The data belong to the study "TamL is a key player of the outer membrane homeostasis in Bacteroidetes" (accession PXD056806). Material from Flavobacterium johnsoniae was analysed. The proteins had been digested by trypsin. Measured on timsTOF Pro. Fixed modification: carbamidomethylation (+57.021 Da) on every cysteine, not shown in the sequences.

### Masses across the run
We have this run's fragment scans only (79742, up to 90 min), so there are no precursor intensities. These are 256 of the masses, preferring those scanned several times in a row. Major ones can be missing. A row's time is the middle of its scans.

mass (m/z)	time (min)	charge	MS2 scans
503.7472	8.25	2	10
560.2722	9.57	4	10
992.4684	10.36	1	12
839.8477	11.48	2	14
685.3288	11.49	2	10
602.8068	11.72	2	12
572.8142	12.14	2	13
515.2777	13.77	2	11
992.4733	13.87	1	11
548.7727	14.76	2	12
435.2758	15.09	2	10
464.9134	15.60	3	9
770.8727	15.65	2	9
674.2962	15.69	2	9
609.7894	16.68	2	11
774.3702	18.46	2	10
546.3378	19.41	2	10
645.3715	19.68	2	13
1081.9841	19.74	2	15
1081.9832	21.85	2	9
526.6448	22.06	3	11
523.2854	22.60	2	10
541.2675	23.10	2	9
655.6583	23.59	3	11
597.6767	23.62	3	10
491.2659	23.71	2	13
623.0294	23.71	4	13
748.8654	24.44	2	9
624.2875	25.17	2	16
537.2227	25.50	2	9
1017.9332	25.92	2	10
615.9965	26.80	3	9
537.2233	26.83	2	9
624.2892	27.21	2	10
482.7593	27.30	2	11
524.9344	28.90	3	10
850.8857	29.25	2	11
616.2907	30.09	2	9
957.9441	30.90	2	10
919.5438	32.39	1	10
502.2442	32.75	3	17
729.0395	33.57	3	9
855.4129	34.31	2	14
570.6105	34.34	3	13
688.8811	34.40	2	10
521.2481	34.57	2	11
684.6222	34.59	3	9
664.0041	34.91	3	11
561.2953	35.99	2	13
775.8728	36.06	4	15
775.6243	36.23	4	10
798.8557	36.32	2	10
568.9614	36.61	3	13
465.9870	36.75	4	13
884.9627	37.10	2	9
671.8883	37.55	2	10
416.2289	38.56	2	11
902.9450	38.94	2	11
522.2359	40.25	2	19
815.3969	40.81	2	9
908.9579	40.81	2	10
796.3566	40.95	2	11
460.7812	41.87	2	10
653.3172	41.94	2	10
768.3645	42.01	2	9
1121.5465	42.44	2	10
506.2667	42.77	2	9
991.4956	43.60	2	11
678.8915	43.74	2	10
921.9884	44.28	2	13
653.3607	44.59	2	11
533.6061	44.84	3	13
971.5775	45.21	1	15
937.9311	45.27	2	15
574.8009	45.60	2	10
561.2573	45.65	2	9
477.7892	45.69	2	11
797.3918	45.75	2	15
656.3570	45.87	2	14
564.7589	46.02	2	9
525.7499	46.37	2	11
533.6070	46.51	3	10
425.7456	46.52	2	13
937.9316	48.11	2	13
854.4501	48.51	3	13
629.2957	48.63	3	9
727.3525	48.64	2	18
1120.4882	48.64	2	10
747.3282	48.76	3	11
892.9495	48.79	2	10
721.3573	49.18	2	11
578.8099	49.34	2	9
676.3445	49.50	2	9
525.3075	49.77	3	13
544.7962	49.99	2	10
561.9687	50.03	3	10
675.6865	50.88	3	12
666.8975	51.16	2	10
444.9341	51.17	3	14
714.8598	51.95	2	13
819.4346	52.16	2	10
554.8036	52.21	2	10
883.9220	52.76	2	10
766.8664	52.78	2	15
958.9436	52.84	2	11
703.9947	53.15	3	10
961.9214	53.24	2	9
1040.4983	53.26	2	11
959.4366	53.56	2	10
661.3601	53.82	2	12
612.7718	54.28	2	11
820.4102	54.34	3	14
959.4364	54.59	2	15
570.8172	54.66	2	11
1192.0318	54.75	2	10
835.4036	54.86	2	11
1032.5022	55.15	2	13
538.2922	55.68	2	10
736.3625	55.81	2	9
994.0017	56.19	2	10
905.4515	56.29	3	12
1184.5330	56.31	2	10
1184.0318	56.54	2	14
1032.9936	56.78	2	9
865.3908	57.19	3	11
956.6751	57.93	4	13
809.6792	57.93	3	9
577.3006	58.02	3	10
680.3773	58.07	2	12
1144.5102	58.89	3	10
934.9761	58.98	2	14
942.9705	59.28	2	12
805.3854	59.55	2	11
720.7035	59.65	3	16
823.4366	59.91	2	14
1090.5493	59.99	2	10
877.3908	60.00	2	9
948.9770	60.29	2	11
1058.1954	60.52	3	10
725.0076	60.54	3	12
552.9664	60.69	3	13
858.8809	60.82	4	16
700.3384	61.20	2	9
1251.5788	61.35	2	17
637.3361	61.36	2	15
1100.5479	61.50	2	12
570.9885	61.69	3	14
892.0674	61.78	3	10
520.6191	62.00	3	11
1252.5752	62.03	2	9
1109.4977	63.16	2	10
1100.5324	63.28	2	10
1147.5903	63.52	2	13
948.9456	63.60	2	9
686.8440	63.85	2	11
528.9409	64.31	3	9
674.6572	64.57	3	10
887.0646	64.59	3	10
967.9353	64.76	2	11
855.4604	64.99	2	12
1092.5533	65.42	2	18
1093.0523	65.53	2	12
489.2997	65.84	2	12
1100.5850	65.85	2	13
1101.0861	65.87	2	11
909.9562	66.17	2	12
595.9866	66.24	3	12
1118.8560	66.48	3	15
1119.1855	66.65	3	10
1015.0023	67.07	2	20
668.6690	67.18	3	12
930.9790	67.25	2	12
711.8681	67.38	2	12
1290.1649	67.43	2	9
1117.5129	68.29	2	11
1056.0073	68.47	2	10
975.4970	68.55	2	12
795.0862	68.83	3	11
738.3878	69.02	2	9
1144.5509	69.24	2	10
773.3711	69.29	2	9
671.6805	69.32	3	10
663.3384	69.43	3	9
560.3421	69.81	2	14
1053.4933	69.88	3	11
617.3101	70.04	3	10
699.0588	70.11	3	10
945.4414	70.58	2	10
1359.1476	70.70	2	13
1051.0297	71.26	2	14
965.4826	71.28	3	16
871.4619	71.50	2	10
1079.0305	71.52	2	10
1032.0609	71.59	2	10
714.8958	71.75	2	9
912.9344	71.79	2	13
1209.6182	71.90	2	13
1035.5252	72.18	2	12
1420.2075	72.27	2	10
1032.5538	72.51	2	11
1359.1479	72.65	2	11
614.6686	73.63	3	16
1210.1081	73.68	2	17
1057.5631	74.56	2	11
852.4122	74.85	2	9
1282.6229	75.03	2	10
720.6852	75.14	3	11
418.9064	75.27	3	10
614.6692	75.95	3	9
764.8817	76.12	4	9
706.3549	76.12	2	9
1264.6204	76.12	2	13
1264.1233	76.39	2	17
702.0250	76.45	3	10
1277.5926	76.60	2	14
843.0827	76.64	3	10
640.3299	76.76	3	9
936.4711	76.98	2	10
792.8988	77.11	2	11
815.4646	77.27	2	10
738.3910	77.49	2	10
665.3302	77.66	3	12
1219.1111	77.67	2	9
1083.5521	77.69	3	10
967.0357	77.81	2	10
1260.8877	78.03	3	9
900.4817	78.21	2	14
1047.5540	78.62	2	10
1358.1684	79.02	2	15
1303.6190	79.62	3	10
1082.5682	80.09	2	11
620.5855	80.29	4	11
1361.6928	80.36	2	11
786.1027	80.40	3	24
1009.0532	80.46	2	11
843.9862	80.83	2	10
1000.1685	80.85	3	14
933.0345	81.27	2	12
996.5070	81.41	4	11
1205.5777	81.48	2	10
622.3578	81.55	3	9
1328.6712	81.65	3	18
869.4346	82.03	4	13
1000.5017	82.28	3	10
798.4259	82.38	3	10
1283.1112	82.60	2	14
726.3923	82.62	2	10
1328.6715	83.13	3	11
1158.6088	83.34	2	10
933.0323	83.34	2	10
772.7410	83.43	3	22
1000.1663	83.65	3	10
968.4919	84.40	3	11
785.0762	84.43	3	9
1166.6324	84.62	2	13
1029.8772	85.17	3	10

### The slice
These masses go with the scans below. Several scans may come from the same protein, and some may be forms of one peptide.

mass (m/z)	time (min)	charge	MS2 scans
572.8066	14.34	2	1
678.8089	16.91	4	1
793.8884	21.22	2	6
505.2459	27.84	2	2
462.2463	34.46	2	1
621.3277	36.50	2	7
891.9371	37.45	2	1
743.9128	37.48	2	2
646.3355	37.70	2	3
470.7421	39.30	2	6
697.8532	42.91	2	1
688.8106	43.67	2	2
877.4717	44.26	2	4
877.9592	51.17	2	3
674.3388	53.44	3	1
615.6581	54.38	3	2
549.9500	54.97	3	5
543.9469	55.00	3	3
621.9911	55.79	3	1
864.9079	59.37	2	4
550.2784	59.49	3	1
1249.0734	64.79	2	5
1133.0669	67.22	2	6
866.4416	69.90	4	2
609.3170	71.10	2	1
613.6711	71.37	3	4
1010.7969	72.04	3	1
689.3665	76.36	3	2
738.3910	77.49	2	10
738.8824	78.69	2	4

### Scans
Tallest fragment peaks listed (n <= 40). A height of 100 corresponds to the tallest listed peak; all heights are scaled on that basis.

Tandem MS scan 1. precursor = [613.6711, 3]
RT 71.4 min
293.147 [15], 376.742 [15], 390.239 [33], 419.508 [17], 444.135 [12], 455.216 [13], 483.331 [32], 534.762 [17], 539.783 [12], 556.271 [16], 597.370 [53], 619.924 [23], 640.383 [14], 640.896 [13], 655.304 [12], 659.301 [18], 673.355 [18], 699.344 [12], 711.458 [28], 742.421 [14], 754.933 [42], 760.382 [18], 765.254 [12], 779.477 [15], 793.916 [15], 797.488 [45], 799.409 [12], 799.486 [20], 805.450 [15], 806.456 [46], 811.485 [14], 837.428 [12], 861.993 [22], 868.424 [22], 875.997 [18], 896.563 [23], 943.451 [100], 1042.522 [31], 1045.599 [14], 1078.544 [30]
Top candidate: KIGALNLSVN(+0.98)GNFSYIK
Est. probability: 65%
Other contenders: KIGALNLSVNGN(+0.98)FSYIK (10%); something unlisted (25%)
Localization is not certain.
Annotated peaks (first sequence): 943.451 y8+ | 597.370 b6+ | 797.488 b8+ | 390.239 b8-H2O++ | 483.331 b5+ | 1042.522 y9+ | 896.563 b9+ | 556.271 y10-H2O++ | 779.477 b8-H2O+ | 799.409 y15++

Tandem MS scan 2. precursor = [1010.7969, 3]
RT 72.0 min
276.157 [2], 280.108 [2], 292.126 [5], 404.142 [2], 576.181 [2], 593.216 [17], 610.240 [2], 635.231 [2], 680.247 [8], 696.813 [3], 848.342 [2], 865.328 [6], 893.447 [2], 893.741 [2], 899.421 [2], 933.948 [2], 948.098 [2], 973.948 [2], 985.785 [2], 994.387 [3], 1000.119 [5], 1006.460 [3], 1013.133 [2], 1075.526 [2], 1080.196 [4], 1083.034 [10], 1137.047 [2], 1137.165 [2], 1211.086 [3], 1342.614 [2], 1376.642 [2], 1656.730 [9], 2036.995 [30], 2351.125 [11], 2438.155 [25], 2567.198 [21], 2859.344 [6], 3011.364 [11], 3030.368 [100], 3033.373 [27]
Top candidate: GDYQESWQPALVSEKDLYEAQDMAEK
Est. probability: 90%
Annotated peaks: 3030.368 parent+ | 2036.995 y18+ | 2438.155 b21+ | 2567.198 y22+ | 593.216 b5+ | 2351.125 y20+ | 1083.034 y19++ | 1656.730 y14+ | 680.247 b6+ | 1211.086 y21-NH3++ | 994.387 b8+ | 276.157 y2+ | 1342.614 b23++ | 973.948 b17++

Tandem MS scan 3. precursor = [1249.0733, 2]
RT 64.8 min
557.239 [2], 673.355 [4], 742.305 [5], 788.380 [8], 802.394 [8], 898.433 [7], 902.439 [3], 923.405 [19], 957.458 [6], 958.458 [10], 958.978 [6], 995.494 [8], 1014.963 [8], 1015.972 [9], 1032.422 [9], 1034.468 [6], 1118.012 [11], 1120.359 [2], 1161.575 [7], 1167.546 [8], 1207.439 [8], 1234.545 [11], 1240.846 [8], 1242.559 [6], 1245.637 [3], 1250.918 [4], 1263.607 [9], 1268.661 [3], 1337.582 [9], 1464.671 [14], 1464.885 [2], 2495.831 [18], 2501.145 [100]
Top candidate: YTGFDPEIGGPTTAGMNN(+0.98)VQGVDR
Est. probability: 80%
Other contenders: something unlisted (20%)
Annotated peaks: 923.405 b8+ | 1464.671 b15+ | 1167.546 y23++ | 788.380 y7+ | 1014.963 y20++ | 957.458 y19++ | 673.355 y6+ | 902.439 y8+

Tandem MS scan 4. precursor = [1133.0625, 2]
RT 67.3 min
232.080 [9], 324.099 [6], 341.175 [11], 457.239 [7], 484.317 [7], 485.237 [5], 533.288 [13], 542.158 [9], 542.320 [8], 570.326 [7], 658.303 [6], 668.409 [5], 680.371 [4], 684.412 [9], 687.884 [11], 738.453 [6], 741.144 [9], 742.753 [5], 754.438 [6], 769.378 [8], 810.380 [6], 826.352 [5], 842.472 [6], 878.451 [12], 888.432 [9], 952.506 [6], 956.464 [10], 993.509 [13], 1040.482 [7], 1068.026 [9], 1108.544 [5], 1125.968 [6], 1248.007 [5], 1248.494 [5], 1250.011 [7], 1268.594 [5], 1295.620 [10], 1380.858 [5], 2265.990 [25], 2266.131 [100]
Top candidate: AGASAVILASEDSTNPTFSGIEK
Est. probability: 90%
Annotated peaks: 533.288 y5+ | 878.451 y8+ | 1295.620 y12+ | 457.239 b6+ | 570.326 b7+ | 754.438 b9+ | 952.506 b11-H2O+ | 680.371 y6+

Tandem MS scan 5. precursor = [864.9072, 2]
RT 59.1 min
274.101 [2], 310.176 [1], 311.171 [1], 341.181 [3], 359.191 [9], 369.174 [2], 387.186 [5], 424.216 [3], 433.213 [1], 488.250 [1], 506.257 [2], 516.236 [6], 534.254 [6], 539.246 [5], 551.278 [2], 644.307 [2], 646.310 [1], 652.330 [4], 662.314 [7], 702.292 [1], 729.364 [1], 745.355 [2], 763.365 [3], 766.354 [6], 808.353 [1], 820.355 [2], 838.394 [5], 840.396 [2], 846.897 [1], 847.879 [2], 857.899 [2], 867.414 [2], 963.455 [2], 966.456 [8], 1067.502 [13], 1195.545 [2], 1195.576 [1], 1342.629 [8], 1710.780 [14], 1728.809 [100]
Top candidate: TN(+0.98)GIFQTQADIDNYK
Est. probability: 95%
Annotated peaks: 1728.809 parent+ | 1067.502 y9+ | 359.191 a4+ | 966.456 y8+ | 1342.629 y11+ | 662.314 b6+ | 534.254 b5+ | 516.236 b5-H2O+ | 539.246 y4+ | 387.186 b4+ | 838.394 y7+ | 652.330 y5+ | 763.365 b7+ | 424.216 y3+ | 644.307 b6-H2O+ | 745.355 b7-H2O+ | 274.101 b3+ | 369.174 b4-H2O+ | 506.257 a5+ | 1195.545 y10+ | 310.176 y2+

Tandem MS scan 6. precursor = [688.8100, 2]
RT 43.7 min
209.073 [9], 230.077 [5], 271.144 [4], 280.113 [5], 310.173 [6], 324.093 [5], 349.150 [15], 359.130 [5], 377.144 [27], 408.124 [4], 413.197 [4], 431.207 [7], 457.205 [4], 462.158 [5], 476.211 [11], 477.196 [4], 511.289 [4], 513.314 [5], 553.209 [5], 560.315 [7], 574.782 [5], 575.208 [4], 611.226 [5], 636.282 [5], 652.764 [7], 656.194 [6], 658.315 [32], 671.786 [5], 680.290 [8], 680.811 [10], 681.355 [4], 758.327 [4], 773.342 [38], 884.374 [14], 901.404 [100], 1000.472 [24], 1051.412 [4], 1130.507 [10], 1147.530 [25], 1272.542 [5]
Top candidate: NDFVQDYNAYK
Est. probability: 99%
Annotated peaks: 901.404 y7+ | 773.342 y6+ | 658.315 y5+ | 377.144 b3+ | 1147.530 y9+ | 1000.472 y8+ | 349.150 a3+ | 884.374 y7-NH3+ | 476.211 b4+ | 1130.507 y9-NH3+ | 680.290 parent-NH3++ | 310.173 y2+ | 230.077 b2+ | 359.130 b3-H2O+

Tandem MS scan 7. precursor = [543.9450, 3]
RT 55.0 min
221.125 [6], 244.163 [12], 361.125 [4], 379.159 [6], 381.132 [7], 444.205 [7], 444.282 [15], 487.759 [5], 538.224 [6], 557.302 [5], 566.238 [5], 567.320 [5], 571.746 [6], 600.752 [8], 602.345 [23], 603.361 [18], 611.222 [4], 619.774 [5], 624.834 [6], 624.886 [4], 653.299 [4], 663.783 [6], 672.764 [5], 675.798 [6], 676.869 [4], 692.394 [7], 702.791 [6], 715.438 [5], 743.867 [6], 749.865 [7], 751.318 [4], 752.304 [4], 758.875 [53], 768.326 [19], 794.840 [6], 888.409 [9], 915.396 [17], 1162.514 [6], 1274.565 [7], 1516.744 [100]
Top candidate: ID(-18.01)GNDRDFLGTSLPK
Est. probability: 80%
Other contenders: IDGND(-18.01)RDFLGTSLPK (5%); something unlisted (15%)
Localization is not certain.
Annotated peaks (first sequence): 1516.744 y14+ | 758.875 y14++ | 602.345 y6+ | 768.326 b7+ | 915.396 b8+ | 444.282 y4+ | 244.163 y2+ | 749.865 y14-H2O++ | 624.834 y11++ | 567.320 y10++ | 715.438 y7+ | 653.299 b6+

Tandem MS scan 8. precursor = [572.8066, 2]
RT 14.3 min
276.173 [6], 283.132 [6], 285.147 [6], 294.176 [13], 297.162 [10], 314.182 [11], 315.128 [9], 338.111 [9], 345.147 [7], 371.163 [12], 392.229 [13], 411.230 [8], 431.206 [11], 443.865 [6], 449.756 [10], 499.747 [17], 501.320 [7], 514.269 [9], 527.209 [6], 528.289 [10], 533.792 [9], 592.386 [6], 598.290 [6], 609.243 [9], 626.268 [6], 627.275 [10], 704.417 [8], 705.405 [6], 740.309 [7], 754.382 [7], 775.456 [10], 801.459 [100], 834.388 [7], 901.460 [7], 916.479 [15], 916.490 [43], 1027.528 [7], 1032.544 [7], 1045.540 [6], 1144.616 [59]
Top candidate: VEDPNAKPFK
Est. probability: 99%
Annotated peaks: 801.459 y7+ | 916.490 y8+ | 499.747 b9++ | 294.176 y2+ | 314.182 int(NAK) | 609.243 b6-NH3+ | 514.269 y9-H2O++ | 704.417 y6+ | 501.320 y4-H2O+ | 754.382 b7+ | 834.388 b8-NH3+ | 1027.528 y9-H2O+ | 1045.540 y9+ | 626.268 b6+

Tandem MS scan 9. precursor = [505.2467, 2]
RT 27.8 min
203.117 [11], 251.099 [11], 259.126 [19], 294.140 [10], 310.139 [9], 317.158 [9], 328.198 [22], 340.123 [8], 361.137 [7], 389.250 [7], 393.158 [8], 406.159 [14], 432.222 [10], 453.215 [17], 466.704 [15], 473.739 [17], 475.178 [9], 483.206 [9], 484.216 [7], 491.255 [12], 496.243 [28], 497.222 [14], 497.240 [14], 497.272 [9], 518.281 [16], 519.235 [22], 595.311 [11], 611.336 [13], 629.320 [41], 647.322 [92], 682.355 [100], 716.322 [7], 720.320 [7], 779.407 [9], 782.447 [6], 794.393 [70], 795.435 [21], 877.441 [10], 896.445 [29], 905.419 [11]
Top candidate: NTFEEIEK
Est. probability: 90%
Annotated peaks: 647.322 y5+ | 794.393 y6+ | 629.320 y5-H2O+ | 496.243 parent-H2O++ | 259.126 y2-NH3+ | 518.281 y4+ | 406.159 int(FEE) | 877.441 y7-H2O+ | 475.178 b4-NH3+ | 716.322 b6-H2O+

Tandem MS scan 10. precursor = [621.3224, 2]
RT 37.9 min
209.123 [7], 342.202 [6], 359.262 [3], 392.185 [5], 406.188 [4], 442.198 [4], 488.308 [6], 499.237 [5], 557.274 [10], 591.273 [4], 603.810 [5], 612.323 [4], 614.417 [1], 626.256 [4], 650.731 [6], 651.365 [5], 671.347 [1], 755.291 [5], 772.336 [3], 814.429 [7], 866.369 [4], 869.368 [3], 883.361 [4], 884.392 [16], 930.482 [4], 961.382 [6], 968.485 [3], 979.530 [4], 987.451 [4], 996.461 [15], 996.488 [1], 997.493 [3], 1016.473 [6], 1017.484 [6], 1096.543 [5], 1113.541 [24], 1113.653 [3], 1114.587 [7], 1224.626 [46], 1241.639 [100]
Top candidate: KPSDYYELVK
Est. probability: 99%
Annotated peaks: 1241.639 parent+ | 1113.541 y9+ | 996.461 b8+ | 557.274 y9++ | 209.123 b2-NH3+ | 814.429 y6+ | 1017.484 y8+ isotope | 342.202 int(ELV) | 488.308 y4+ | 1016.473 y8+ | 651.365 y5+ | 612.323 parent-H2O++ | 442.198 b7++ | 591.273 b5+ | 359.262 y3+

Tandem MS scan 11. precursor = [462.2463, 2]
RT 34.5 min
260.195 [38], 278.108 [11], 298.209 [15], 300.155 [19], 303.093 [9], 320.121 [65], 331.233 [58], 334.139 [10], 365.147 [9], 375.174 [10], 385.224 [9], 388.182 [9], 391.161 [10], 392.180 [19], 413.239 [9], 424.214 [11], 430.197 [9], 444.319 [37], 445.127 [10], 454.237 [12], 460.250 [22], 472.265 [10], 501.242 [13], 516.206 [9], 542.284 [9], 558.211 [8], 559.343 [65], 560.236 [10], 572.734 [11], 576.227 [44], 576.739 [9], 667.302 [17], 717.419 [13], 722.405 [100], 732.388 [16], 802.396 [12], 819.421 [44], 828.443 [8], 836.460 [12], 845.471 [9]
Top candidate: SNYDIAIK
Est. probability: 99%
Annotated peaks: 722.405 y6+ | 559.343 y5+ | 331.233 y3+ | 819.421 y7-NH3+ | 576.227 b5-NH3+ | 260.195 y2+ | 444.319 y4+ | 392.180 int(YDI) | 300.155 int(DIA) | 298.209 int(IAI) | 836.460 y7+ | 365.147 b3+ | 413.239 int(DIAI)

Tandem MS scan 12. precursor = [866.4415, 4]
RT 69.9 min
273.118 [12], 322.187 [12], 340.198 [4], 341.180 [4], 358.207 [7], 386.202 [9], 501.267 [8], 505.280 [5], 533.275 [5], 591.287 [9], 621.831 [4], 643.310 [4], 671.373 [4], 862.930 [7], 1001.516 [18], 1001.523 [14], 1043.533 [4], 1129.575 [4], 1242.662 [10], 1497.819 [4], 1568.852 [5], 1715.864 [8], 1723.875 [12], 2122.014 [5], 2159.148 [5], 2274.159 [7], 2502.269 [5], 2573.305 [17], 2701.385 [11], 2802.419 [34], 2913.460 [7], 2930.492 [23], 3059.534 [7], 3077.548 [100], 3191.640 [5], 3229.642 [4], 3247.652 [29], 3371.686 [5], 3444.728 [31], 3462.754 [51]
Top candidate: TNGIFQTQADIDNYKNAAGVVIQPNAKPGDFR
Est. probability: 99%
Annotated peaks: 3077.548 y28+ | 3462.754 parent+ | 2802.419 y26+ | 3247.652 y30+ | 2930.492 y27+ | 1001.516 y9+ | 2573.305 y24+ | 273.118 b3+ | 322.187 y2+ | 2701.385 y25+ | 1242.662 y11+ | 591.287 y5+ | 386.202 b4+ | 501.267 y9++ | 3059.534 y28-H2O+ | 2274.159 y21+ | 358.207 a4+ | 2913.460 y27-NH3+ | 2122.014 b20+ | 533.275 b5+ | 2502.269 y23+ | 505.280 a5+ | 2159.148 y20+ | 1568.852 y15+ | 643.310 b6-H2O+ | 671.373 y12++ | 1129.575 y10+ | 3229.642 y30-H2O+ | 621.831 y11++ | 1497.819 y14+

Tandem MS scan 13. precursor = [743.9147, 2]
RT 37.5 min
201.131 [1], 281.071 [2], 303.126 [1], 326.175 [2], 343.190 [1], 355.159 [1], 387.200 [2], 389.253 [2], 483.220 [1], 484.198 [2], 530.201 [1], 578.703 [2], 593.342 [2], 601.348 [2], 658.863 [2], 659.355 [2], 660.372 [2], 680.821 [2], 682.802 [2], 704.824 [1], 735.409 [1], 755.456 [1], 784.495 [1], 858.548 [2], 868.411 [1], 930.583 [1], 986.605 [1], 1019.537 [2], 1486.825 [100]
Top candidate: VADNTGAKEVLTIR
Est. probability: 90%
Annotated peaks: 1486.825 parent+ | 601.348 y11++ | 658.863 y12++ | 484.198 b5-NH3+ | 389.253 y3+ | 858.548 y7+ | 483.220 b5-H2O+ | 735.409 parent-NH3++ | 868.411 b9-H2O+ | 986.605 y9+

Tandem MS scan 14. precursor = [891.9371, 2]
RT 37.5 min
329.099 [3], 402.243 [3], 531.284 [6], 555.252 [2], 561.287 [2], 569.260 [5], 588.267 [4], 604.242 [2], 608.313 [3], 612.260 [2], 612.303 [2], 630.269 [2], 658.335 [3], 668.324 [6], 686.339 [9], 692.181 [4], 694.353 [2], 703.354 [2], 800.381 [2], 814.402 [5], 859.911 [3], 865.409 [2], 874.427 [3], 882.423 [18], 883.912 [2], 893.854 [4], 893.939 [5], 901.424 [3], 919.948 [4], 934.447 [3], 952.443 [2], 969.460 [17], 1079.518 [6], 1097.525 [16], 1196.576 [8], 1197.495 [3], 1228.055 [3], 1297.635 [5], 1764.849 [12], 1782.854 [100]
Top candidate: IAGDETVQSTSYEINR
Est. probability: 90%
Annotated peaks: 1782.854 parent+ | 882.423 y7+ | 969.460 y8+ | 1097.525 y9+ | 686.339 b7+ | 1196.576 y10+ | 668.324 b7-H2O+ | 531.284 y4+ | 1079.518 y9-H2O+ | 569.260 b6-H2O+ | 814.402 b8+ | 1297.635 y11+ | 901.424 b9+ | 658.335 a7+ | 402.243 y3+ | 865.409 y7-NH3+ | 694.353 y5+ | 952.443 y8-NH3+

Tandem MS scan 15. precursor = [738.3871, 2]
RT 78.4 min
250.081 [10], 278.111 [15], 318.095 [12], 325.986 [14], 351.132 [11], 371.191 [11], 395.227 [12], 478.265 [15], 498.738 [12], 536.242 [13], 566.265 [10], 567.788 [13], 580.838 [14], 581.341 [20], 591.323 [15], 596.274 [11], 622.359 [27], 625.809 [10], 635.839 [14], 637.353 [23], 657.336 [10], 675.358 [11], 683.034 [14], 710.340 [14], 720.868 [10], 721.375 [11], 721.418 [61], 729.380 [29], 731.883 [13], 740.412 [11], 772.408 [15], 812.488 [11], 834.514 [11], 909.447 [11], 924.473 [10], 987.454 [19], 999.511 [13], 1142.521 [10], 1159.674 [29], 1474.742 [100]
Top candidate: SDNPDLLVNIFTK
Est. probability: 99%
Annotated peaks: 721.418 y6+ | 729.380 parent-H2O++ | 1159.674 y10+ | 622.359 y5+ | 637.353 y11++ | 395.227 y3+ | 834.514 y7+

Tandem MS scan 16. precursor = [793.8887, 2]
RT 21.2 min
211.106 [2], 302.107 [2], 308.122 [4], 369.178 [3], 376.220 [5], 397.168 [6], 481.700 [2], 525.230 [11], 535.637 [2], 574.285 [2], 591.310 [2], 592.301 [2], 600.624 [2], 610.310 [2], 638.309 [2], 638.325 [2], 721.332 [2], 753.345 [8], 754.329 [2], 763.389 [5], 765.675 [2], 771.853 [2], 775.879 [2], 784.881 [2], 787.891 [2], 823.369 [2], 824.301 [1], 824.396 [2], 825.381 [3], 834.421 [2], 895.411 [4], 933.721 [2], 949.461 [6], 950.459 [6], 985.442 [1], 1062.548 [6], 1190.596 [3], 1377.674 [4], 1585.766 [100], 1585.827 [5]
Top candidate: DVFSASVKDEFSAGK
Est. probability: 60%
Other contenders: something unlisted (40%)
Annotated peaks: 753.345 y7+ | 950.459 b9+ isotope | 949.461 b9+ | 834.421 b8+ | 638.309 y6+ | 784.881 parent-H2O++

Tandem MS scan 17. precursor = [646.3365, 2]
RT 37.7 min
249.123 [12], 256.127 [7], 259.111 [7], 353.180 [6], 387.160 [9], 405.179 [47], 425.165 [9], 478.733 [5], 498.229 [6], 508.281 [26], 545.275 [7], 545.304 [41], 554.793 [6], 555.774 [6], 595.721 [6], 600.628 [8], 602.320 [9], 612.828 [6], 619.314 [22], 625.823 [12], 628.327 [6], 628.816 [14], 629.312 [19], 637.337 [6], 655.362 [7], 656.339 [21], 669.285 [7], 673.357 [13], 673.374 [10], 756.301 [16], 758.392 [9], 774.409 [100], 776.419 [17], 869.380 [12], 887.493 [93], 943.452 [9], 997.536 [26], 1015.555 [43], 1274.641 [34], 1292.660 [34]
Top candidate: FEQLTQQEIR
Est. probability: 99%
Annotated peaks: 774.409 y6+ | 887.493 y7+ | 405.179 b3+ | 1015.555 y8+ | 545.304 y4+ | 508.281 y8++ | 997.536 y8-H2O+ | 619.314 b5+ | 656.339 y5-NH3+ | 673.357 y5+ | 249.123 a2+ | 387.160 b3-H2O+ | 655.362 y5-H2O+ | 259.111 b2-H2O+ | 637.337 parent-H2O++

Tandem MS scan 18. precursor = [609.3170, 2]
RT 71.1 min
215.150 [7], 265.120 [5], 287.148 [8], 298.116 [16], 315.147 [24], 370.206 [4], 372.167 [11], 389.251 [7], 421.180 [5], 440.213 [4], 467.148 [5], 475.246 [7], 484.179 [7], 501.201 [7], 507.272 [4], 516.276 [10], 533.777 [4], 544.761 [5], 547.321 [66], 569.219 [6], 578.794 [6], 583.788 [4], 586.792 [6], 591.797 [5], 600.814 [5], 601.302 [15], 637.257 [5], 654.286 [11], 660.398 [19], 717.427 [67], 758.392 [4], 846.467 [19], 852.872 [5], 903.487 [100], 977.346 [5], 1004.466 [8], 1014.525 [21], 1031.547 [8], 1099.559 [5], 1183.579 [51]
Top candidate: WQGEGLGTLTR
Est. probability: 50%
Other contenders: WQGEGIGTLTR (50%)
The I/L forms fit the peaks equally well.
Annotated peaks (first sequence): 903.487 y9+ | 717.427 y7+ | 547.321 y5+ | 315.147 b2+ | 1014.525 y10-NH3+ | 660.398 y6+ | 846.467 y8+ | 298.116 b2-NH3+ | 372.167 b3+ | 654.286 b6-NH3+ | 516.276 y10++ | 287.148 a2+ | 1031.547 y10+ | 389.251 y3+ | 501.201 b4+ | 484.179 b4-NH3+ | 600.814 parent-NH3++ | 507.272 y10-H2O++

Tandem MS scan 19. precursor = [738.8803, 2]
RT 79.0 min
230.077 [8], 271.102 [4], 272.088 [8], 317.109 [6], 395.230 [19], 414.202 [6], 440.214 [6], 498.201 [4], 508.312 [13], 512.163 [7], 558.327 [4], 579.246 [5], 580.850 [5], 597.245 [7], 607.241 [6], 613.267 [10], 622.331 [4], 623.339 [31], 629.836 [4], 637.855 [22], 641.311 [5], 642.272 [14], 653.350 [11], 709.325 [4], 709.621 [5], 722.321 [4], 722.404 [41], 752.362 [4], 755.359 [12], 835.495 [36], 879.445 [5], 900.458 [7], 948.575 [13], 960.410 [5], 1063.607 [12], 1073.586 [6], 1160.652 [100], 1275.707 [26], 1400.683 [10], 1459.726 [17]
Relative to scan 15, this peptide measures about 0.99 Da heavier. Shared peaks include scan 15's y3+. Shifted by that mass, divided by the ion's charge: that scan's y5+ to 623.339, y6+ to 722.404, y7+ to 835.495, y10+ to 1160.652, y11++ to 637.855.
Top candidate: SDNPDLLVN(+0.98)IFTK
Est. probability: 99%
Annotated peaks: 1160.652 y10+ | 722.404 y6+ | 835.495 y7+ | 623.339 y5+ | 637.855 y11++ | 395.230 y3+ | 642.272 b6+ | 508.312 y4+ | 948.575 y8+ | 1063.607 y9+ | 755.359 b7+ | 653.350 int(PDLLVN(+0.98)) | 230.077 int(DN) | 512.163 b5-NH3+ | 317.109 b3+ | 440.214 int(NPDL)

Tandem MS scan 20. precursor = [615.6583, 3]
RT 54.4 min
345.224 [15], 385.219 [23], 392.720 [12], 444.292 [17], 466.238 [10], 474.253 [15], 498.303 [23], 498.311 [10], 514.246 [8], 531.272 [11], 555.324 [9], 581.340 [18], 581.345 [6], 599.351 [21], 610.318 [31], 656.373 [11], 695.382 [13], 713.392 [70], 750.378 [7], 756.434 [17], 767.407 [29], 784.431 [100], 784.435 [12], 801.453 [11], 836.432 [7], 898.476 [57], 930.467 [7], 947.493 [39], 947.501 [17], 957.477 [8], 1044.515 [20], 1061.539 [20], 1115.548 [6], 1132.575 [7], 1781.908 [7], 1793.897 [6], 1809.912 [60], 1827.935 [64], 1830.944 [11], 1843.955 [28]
Top candidate: RLDITNANYQTE(-18.01)VLGR
Est. probability: 50%
Other contenders: RLDITNANYQT(-18.01)EVLGR (40%)
Localization is not certain.
Annotated peaks (first sequence): 784.431 b7+ | 713.392 b6+ | 898.476 b8+ | 947.493 y8+ | 767.407 b7-NH3+ | 385.219 b3+ | 498.303 b4+ | 599.351 b5+ | 1061.539 b9+ | 1044.515 b9-NH3+ | 581.340 b5-H2O+ | 444.292 y4+ | 756.434 a7+ | 474.253 y8++ | 345.224 y3+ | 695.382 b6-H2O+ | 392.720 b7++ | 531.272 b9++ | 656.373 y6+ | 555.324 y5+ | 1132.575 y10+ | 930.467 y8-NH3+ | 1115.548 y10-NH3+

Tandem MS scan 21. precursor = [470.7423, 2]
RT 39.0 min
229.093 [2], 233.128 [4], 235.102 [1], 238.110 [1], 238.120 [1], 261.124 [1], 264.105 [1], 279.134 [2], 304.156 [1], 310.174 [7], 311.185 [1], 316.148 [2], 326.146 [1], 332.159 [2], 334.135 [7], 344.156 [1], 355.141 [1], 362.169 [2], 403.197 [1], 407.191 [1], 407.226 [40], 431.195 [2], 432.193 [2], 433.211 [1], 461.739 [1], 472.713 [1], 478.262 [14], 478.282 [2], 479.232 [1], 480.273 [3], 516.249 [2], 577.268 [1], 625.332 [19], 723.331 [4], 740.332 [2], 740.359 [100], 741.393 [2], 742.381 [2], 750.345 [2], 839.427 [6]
Top candidate: TVDFAPYK
Est. probability: 99%
Annotated peaks: 740.359 y6+ | 407.226 y3+ | 625.332 y5+ | 478.262 y4+ | 310.174 y2+ | 334.135 int(DFA) | 839.427 y7+ | 723.331 y6-NH3+ | 233.128 int(PY-CO) | 332.159 int(APY) | 516.249 b5-H2O+ | 362.169 y6-NH3++ | 316.148 b3+ | 461.739 parent-H2O++ | 261.124 int(PY)

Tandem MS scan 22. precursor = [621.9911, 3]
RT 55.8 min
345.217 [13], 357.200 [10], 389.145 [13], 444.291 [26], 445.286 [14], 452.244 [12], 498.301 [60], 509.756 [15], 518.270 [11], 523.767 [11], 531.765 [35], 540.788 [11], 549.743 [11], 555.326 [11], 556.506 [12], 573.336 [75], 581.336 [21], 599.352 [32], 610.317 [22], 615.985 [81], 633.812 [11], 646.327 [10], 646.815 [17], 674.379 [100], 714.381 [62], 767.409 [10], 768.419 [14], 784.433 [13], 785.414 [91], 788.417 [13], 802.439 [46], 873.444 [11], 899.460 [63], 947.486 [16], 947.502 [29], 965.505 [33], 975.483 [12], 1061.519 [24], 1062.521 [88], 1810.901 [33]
Top candidate: RLDITN(+0.98)ANYQTEVLGR
Est. probability: 90%
Other contenders: RLDITNAN(+0.98)YQTEVLGR (5%)
Localization is not certain.
Annotated peaks (first sequence): 674.379 y6+ | 785.414 b7+ | 1062.521 b9+ | 615.985 parent-H2O+++ | 573.336 y5+ | 899.460 b8+ | 714.381 b6+ | 498.301 b4+ | 802.439 y7+ | 531.765 b9++ | 965.505 y8+ | 599.352 b5+ | 947.502 y8-H2O+ | 444.291 y4+ | 581.336 b5-H2O+ | 784.433 y7-H2O+ | 555.326 y5-H2O+ | 767.409 b7-H2O+ | 646.327 b11++

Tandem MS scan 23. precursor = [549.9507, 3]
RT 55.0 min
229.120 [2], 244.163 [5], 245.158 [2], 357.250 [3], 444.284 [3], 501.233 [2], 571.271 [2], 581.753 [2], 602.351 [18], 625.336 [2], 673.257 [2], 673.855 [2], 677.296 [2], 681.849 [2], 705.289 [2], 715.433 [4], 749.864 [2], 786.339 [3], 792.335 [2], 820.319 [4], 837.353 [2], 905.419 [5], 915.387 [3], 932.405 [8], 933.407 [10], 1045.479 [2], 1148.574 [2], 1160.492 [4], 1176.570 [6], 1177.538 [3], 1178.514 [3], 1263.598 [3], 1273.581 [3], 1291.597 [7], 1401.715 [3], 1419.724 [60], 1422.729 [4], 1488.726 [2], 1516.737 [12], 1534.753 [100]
Top candidate: IDGNDRDFLGTSLPK
Est. probability: 99%
Annotated peaks: 1534.753 y14+ | 1419.724 y13+ | 602.351 y6+ | 1516.737 y14-H2O+ | 933.407 b8+ | 1291.597 b12+ | 905.419 a8+ | 244.163 y2+ | 715.433 y7+ | 1401.715 y13-H2O+ | 786.339 b7+ | 915.387 b8-H2O+ | 357.250 y3+ | 444.284 y4+ | 1263.598 a12+ | 1273.581 b12-H2O+ | 681.849 y12++ | 229.120 b2+

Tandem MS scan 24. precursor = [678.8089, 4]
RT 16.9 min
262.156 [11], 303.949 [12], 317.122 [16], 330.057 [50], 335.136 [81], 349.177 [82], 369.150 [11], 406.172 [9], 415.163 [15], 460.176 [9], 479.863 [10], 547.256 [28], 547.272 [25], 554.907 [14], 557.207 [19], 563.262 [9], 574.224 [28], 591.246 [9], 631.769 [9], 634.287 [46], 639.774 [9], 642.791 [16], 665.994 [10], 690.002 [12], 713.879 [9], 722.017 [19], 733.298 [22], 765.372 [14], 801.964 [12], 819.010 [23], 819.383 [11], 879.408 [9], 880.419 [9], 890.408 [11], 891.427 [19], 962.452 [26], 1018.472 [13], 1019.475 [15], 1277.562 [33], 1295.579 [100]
Top candidate: unidentified

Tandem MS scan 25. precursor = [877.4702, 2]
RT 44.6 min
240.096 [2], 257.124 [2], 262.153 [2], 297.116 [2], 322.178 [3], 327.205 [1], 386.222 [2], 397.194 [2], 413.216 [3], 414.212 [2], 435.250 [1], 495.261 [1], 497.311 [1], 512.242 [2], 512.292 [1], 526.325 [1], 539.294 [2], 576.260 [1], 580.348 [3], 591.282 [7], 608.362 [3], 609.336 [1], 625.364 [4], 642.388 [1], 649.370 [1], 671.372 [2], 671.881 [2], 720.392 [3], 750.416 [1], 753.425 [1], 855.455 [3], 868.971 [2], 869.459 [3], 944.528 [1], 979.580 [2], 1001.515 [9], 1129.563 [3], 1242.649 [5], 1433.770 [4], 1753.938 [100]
Compared with scan 12, this peptide measures about 1708.81 Da lighter. The peaks in common include scan 12's y5+, y9+, y10+, y11+ and y12++.
Top candidate: NAAGVVIQPNAKPGDFR
Est. probability: 90%
Annotated peaks: 1753.938 parent+ | 1001.515 y9+ | 591.282 y5+ | 1242.649 y11+ | 625.364 b7+ | 1129.563 y10+ | 413.216 b5+ | 868.971 parent-NH3++ | 257.124 b3+ | 297.116 b4-NH3+ | 240.096 b3-NH3+ | 671.372 y12++ | 512.292 b6+ | 327.205 int(AGVV) | 753.425 b8+ | 495.261 b6-NH3+

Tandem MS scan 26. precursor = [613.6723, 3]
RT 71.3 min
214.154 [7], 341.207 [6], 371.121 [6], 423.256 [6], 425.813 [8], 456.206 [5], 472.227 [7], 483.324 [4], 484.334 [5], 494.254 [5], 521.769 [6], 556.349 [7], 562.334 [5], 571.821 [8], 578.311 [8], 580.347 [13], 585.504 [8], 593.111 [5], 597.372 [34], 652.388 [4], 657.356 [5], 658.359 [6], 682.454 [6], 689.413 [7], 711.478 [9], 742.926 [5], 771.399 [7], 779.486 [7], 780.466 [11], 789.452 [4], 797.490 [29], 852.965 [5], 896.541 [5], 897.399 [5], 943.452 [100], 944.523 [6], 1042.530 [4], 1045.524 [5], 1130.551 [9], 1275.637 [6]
Top candidate: KIGALNLSVN(+0.98)GNFSYIK
Est. probability: 85%
Other contenders: something unlisted (15%)
Annotated peaks: 943.452 y8+ | 597.372 b6+ | 797.490 b8+ | 580.347 b6-NH3+ | 780.466 b8-NH3+ | 472.227 y8++ | 771.399 y6+ | 779.486 b8-H2O+ | 521.769 y9++ | 423.256 y3+ | 896.541 b9+ | 657.356 y5+ | 483.324 b5+ | 1042.530 y9+

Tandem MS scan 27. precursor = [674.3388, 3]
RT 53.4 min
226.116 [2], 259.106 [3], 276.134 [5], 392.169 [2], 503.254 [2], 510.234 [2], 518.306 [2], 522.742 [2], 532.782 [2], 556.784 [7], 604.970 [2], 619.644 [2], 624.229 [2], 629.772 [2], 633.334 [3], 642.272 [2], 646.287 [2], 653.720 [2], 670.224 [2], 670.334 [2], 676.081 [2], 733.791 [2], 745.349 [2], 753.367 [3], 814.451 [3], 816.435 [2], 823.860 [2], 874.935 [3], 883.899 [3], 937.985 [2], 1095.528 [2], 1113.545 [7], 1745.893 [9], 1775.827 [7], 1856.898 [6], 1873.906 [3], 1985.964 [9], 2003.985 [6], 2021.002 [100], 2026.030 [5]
Top candidate: FQDFNKKPSDYYELVK
Est. probability: 80%
Other contenders: something unlisted (20%)
Annotated peaks: 2021.002 parent+ | 1745.893 y14+ | 1775.827 b14+ | 1113.545 y9+ | 1856.898 b15-H2O+ | 276.134 b2+ | 1873.906 y15+ | 259.106 b2-NH3+ | 503.254 b8++ | 1095.528 y9-H2O+

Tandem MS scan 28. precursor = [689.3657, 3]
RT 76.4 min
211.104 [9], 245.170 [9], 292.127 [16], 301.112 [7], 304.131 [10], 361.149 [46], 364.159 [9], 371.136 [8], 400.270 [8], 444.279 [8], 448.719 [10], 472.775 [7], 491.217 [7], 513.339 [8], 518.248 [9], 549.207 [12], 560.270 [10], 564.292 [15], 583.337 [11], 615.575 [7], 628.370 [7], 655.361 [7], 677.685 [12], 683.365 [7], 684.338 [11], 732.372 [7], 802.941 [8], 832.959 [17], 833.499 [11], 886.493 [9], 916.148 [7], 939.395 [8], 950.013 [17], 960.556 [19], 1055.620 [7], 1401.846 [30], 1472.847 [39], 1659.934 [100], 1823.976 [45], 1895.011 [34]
Top candidate: GNAYGMANTLLQTAFLRPK
Est. probability: 90%
Annotated peaks: 1823.976 y16+ | 1472.847 y13+ | 1895.011 y17+ | 960.556 y8+ | 292.127 int(AYG) | 400.270 y3+ | 1055.620 y9-H2O+ | 683.365 parent-H2O+++

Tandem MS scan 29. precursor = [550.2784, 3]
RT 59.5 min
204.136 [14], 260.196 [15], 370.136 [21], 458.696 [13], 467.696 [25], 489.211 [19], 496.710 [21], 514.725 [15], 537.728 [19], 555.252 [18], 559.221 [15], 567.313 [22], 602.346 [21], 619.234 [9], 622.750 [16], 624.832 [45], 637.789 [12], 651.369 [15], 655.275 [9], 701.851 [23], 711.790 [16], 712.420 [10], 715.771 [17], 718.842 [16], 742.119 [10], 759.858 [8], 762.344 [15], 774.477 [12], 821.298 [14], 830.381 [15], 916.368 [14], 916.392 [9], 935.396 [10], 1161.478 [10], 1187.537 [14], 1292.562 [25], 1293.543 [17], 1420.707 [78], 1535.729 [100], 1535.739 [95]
Against scan 23, this peptide measures about 0.98 Da heavier. Shared peaks include scan 23's y6+. Shifted by that mass: that scan's b12+ to 1292.562, y13+ to 1420.707, y14+ to 1535.729.
Top candidate: IDGN(+0.98)DRDFLGTSLPK
Est. probability: 95%
Annotated peaks: 1535.729 y14+ | 1420.707 y13+ | 624.832 y11++ | 1292.562 b12+ | 467.696 b8++ | 701.851 y13-H2O++ | 567.313 y10++ | 602.346 y6+ | 1187.537 b11-H2O+ | 916.368 b8-H2O+ | 458.696 b8-H2O++ | 637.789 b12-H2O++ | 655.275 b6-NH3+ | 759.858 y14-NH3++

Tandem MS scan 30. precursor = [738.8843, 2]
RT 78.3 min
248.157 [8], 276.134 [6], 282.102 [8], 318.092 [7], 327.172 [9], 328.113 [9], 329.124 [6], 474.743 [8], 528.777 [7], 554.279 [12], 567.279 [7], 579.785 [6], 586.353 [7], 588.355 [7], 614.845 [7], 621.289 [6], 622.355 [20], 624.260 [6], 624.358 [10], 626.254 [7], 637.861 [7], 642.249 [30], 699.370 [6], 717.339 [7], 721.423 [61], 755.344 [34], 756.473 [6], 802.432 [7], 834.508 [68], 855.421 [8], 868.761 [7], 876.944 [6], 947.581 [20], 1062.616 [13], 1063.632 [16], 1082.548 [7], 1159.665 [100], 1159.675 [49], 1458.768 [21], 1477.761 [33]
Against scan 15, this peptide measures about 0.99 Da heavier. Recurring here: scan 15's y5+, y6+, y7+ and y10+. Moved by the same mass, divided by the ion's charge: that scan's y11++ to 637.861.
Top candidate: SDN(+0.98)PDLLVNIFTK
Est. probability: 95%
Annotated peaks: 834.508 y7+ | 721.423 y6+ | 1159.675 y10+ | 622.355 y5+ | 947.581 y8+ | 1062.616 y9+ | 328.113 int(DN(+0.98)P) | 855.421 b8+ | 248.157 y2+ | 1082.548 b10+ | 318.092 b3+ | 637.861 y11++

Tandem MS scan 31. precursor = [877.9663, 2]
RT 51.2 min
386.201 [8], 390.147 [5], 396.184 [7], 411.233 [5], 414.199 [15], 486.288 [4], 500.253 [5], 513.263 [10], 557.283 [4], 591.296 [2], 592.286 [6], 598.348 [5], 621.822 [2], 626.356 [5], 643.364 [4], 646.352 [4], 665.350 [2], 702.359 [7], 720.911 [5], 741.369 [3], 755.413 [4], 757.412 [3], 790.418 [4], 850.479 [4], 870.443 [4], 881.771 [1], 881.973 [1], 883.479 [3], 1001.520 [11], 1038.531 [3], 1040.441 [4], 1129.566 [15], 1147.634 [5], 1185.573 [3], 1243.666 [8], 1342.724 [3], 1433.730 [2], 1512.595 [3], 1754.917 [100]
Compared with scan 25, the neutral mass is about 0.99 Da heavier. The peaks in common include that scan's y5+, y9+ and y10+. Shifted by that mass: scan 25's b5+ to 414.199, b7+ to 626.356.
Top candidate: N(+0.98)AAGVVIQPNAKPGDFR
Est. probability: 95%
Annotated peaks: 1754.917 parent+ | 414.199 b5+ | 1129.566 y10+ | 1001.520 y9+ | 513.263 b6+ | 386.201 a5+ | 1243.666 b13-H2O+ | 702.359 y6-NH3+ | 396.184 b5-H2O+ | 626.356 b7+ | 720.911 y13++ | 411.233 int(PNAK) | 1147.634 b12-NH3+ | 790.418 y7+ | 1433.730 b15+ | 591.296 y5+ | 621.822 y11++

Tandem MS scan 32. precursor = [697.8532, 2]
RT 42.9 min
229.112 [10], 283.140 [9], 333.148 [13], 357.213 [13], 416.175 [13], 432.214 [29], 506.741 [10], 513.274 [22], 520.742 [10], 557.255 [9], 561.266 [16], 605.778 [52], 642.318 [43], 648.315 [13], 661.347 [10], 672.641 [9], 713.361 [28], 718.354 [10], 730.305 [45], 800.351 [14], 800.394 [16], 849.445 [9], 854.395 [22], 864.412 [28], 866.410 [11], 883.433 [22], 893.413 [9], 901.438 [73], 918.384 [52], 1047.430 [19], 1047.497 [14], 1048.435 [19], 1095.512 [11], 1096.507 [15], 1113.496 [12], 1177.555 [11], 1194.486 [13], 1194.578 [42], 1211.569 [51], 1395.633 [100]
Top candidate: VTVGSSFGVEGAER
Est. probability: 99%
Annotated peaks: 642.318 y6-H2O+ | 1194.578 y12+ | 432.214 y4+ | 864.412 y8+ | 513.274 b6-H2O+ | 561.266 y5+ | 1096.507 y11+ isotope | 357.213 b4+ | 648.315 y13++ | 1095.512 y11+ | 1177.555 y12-NH3+

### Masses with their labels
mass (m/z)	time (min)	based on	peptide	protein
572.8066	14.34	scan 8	VEDPNAKPFK	Translocation and assembly module TamB C-terminal domain-containing protein (A5FIP0)
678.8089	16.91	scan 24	unknown	-
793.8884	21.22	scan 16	DVFSASVKDEFSAGK (uncertain)	TonB-dependent receptor (A0A1J7BRC4), if the peptide is right
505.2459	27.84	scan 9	NTFEEIEK	Phytoene dehydrogenase-related protein (A5FNX2)
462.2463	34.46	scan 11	SNYDIAIK	Phytoene dehydrogenase-related protein (A5FNX2)
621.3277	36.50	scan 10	KPSDYYELVK	Phytoene dehydrogenase-related protein (A5FNX2)
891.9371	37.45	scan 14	IAGDETVQSTSYEINR	TonB-linked outer membrane protein, SusC/RagA family (A0A1M5GE35)
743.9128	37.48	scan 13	VADNTGAKEVLTIR	rplN
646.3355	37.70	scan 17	FEQLTQQEIR	Phytoene dehydrogenase-related protein (A5FNX2)
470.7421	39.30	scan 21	TVDFAPYK	DUF4136 domain-containing protein (A0A1M6S526)
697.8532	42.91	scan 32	VTVGSSFGVEGAER	Translocation and assembly module TamB C-terminal domain-containing protein (A5FIP0)
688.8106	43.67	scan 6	NDFVQDYNAYK	Phytoene dehydrogenase-related protein (A5FNX2)
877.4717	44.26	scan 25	NAAGVVIQPNAKPGDFR	TonB-linked outer membrane protein, SusC/RagA family (A0A1M5GE35)
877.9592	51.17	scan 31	N(+0.98)AAGVVIQPNAKPGDFR	TonB-linked outer membrane protein, SusC/RagA family (A0A1M5GE35)
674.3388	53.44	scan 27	FQDFNKKPSDYYELVK (uncertain)	Phytoene dehydrogenase-related protein (A5FNX2), if the peptide is right
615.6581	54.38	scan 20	RLDITNANYQTE(-18.01)VLGR (site uncertain)	TonB-linked outer membrane protein, SusC/RagA family (A0A1M5GE35)
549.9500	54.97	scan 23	IDGNDRDFLGTSLPK	TonB-linked outer membrane protein, SusC/RagA family (A0A1M5GE35)
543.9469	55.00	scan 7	ID(-18.01)GNDRDFLGTSLPK (site uncertain)	TonB-linked outer membrane protein, SusC/RagA family (A0A1M5GE35)
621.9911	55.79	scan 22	RLDITN(+0.98)ANYQTEVLGR (site uncertain)	TonB-linked outer membrane protein, SusC/RagA family (A0A1M5GE35)
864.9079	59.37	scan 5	TN(+0.98)GIFQTQADIDNYK	TonB-linked outer membrane protein, SusC/RagA family (A0A1M5GE35)
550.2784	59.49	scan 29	IDGN(+0.98)DRDFLGTSLPK	TonB-linked outer membrane protein, SusC/RagA family (A0A1M5GE35)
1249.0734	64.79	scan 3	YTGFDPEIGGPTTAGMNN(+0.98)VQGVDR (uncertain)	TonB-linked outer membrane protein, SusC/RagA family (A0A1M5GE35), if the peptide is right
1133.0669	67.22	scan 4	AGASAVILASEDSTNPTFSGIEK	purT
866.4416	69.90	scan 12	TNGIFQTQADIDNYKNAAGVVIQPNAKPGDFR	TonB-linked outer membrane protein, SusC/RagA family (A0A1M5GE35)
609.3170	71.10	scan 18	WQGEGLGTLTR (I or L uncertain)	DUF4136 domain-containing protein (A0A1M6S526)
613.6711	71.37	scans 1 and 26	KIGALNLSVN(+0.98)GNFSYIK	TonB-linked outer membrane protein, SusC/RagA family (A0A1M5GE35)
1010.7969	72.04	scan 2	GDYQESWQPALVSEKDLYEAQDMAEK	purT
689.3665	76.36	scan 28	GNAYGMANTLLQTAFLRPK	Phytoene dehydrogenase-related protein (A5FNX2)
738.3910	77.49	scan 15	SDNPDLLVNIFTK	DUF4136 domain-containing protein (A0A1M6S526)
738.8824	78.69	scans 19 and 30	SDNPDLLVN(+0.98)IFTK	DUF4136 domain-containing protein (A0A1M6S526)

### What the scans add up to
- Scans 2 and 4: 2 peptides of Formate-dependent phosphoribosylglycinamide formyltransferase (purT, A5FJ49). These scans cover residues 217-242 and 310-332 of its 385 residues.
- Scans 5, 7, 12, 14, 20, 22, 23, 25, 26, 29 and 31: 7 peptides of TonB-linked outer membrane protein, SusC/RagA family (SAMN05444388_101374, A0A1M5GE35). These scans cover residues 771-787, 800-815, 830-861, 871-885 and 919-934 of its 1049 residues. Scans 1 and 3 may belong here too.
- Scans 6, 9, 10, 11, 17 and 28: 6 peptides of Phytoene dehydrogenase-related protein (Fjoh_0057, A5FNX2). These scans cover residues 74-83, 109-116, 131-138, 396-405 and 417-446 of its 488 residues. Scan 27 may belong here too.
- Scans 8 and 32: 2 peptides of Translocation and assembly module TamB C-terminal domain-containing protein (Fjoh_1899, A5FIP0). These scans cover residues 145-154 and 1579-1592 of its 1699 residues.
- Scans 15, 18, 19, 21 and 30: 3 peptides of DUF4136 domain-containing protein (SAMN05444388_11386, A0A1M6S526). These scans cover residues 30-37, 75-87 and 143-153 of its 178 residues.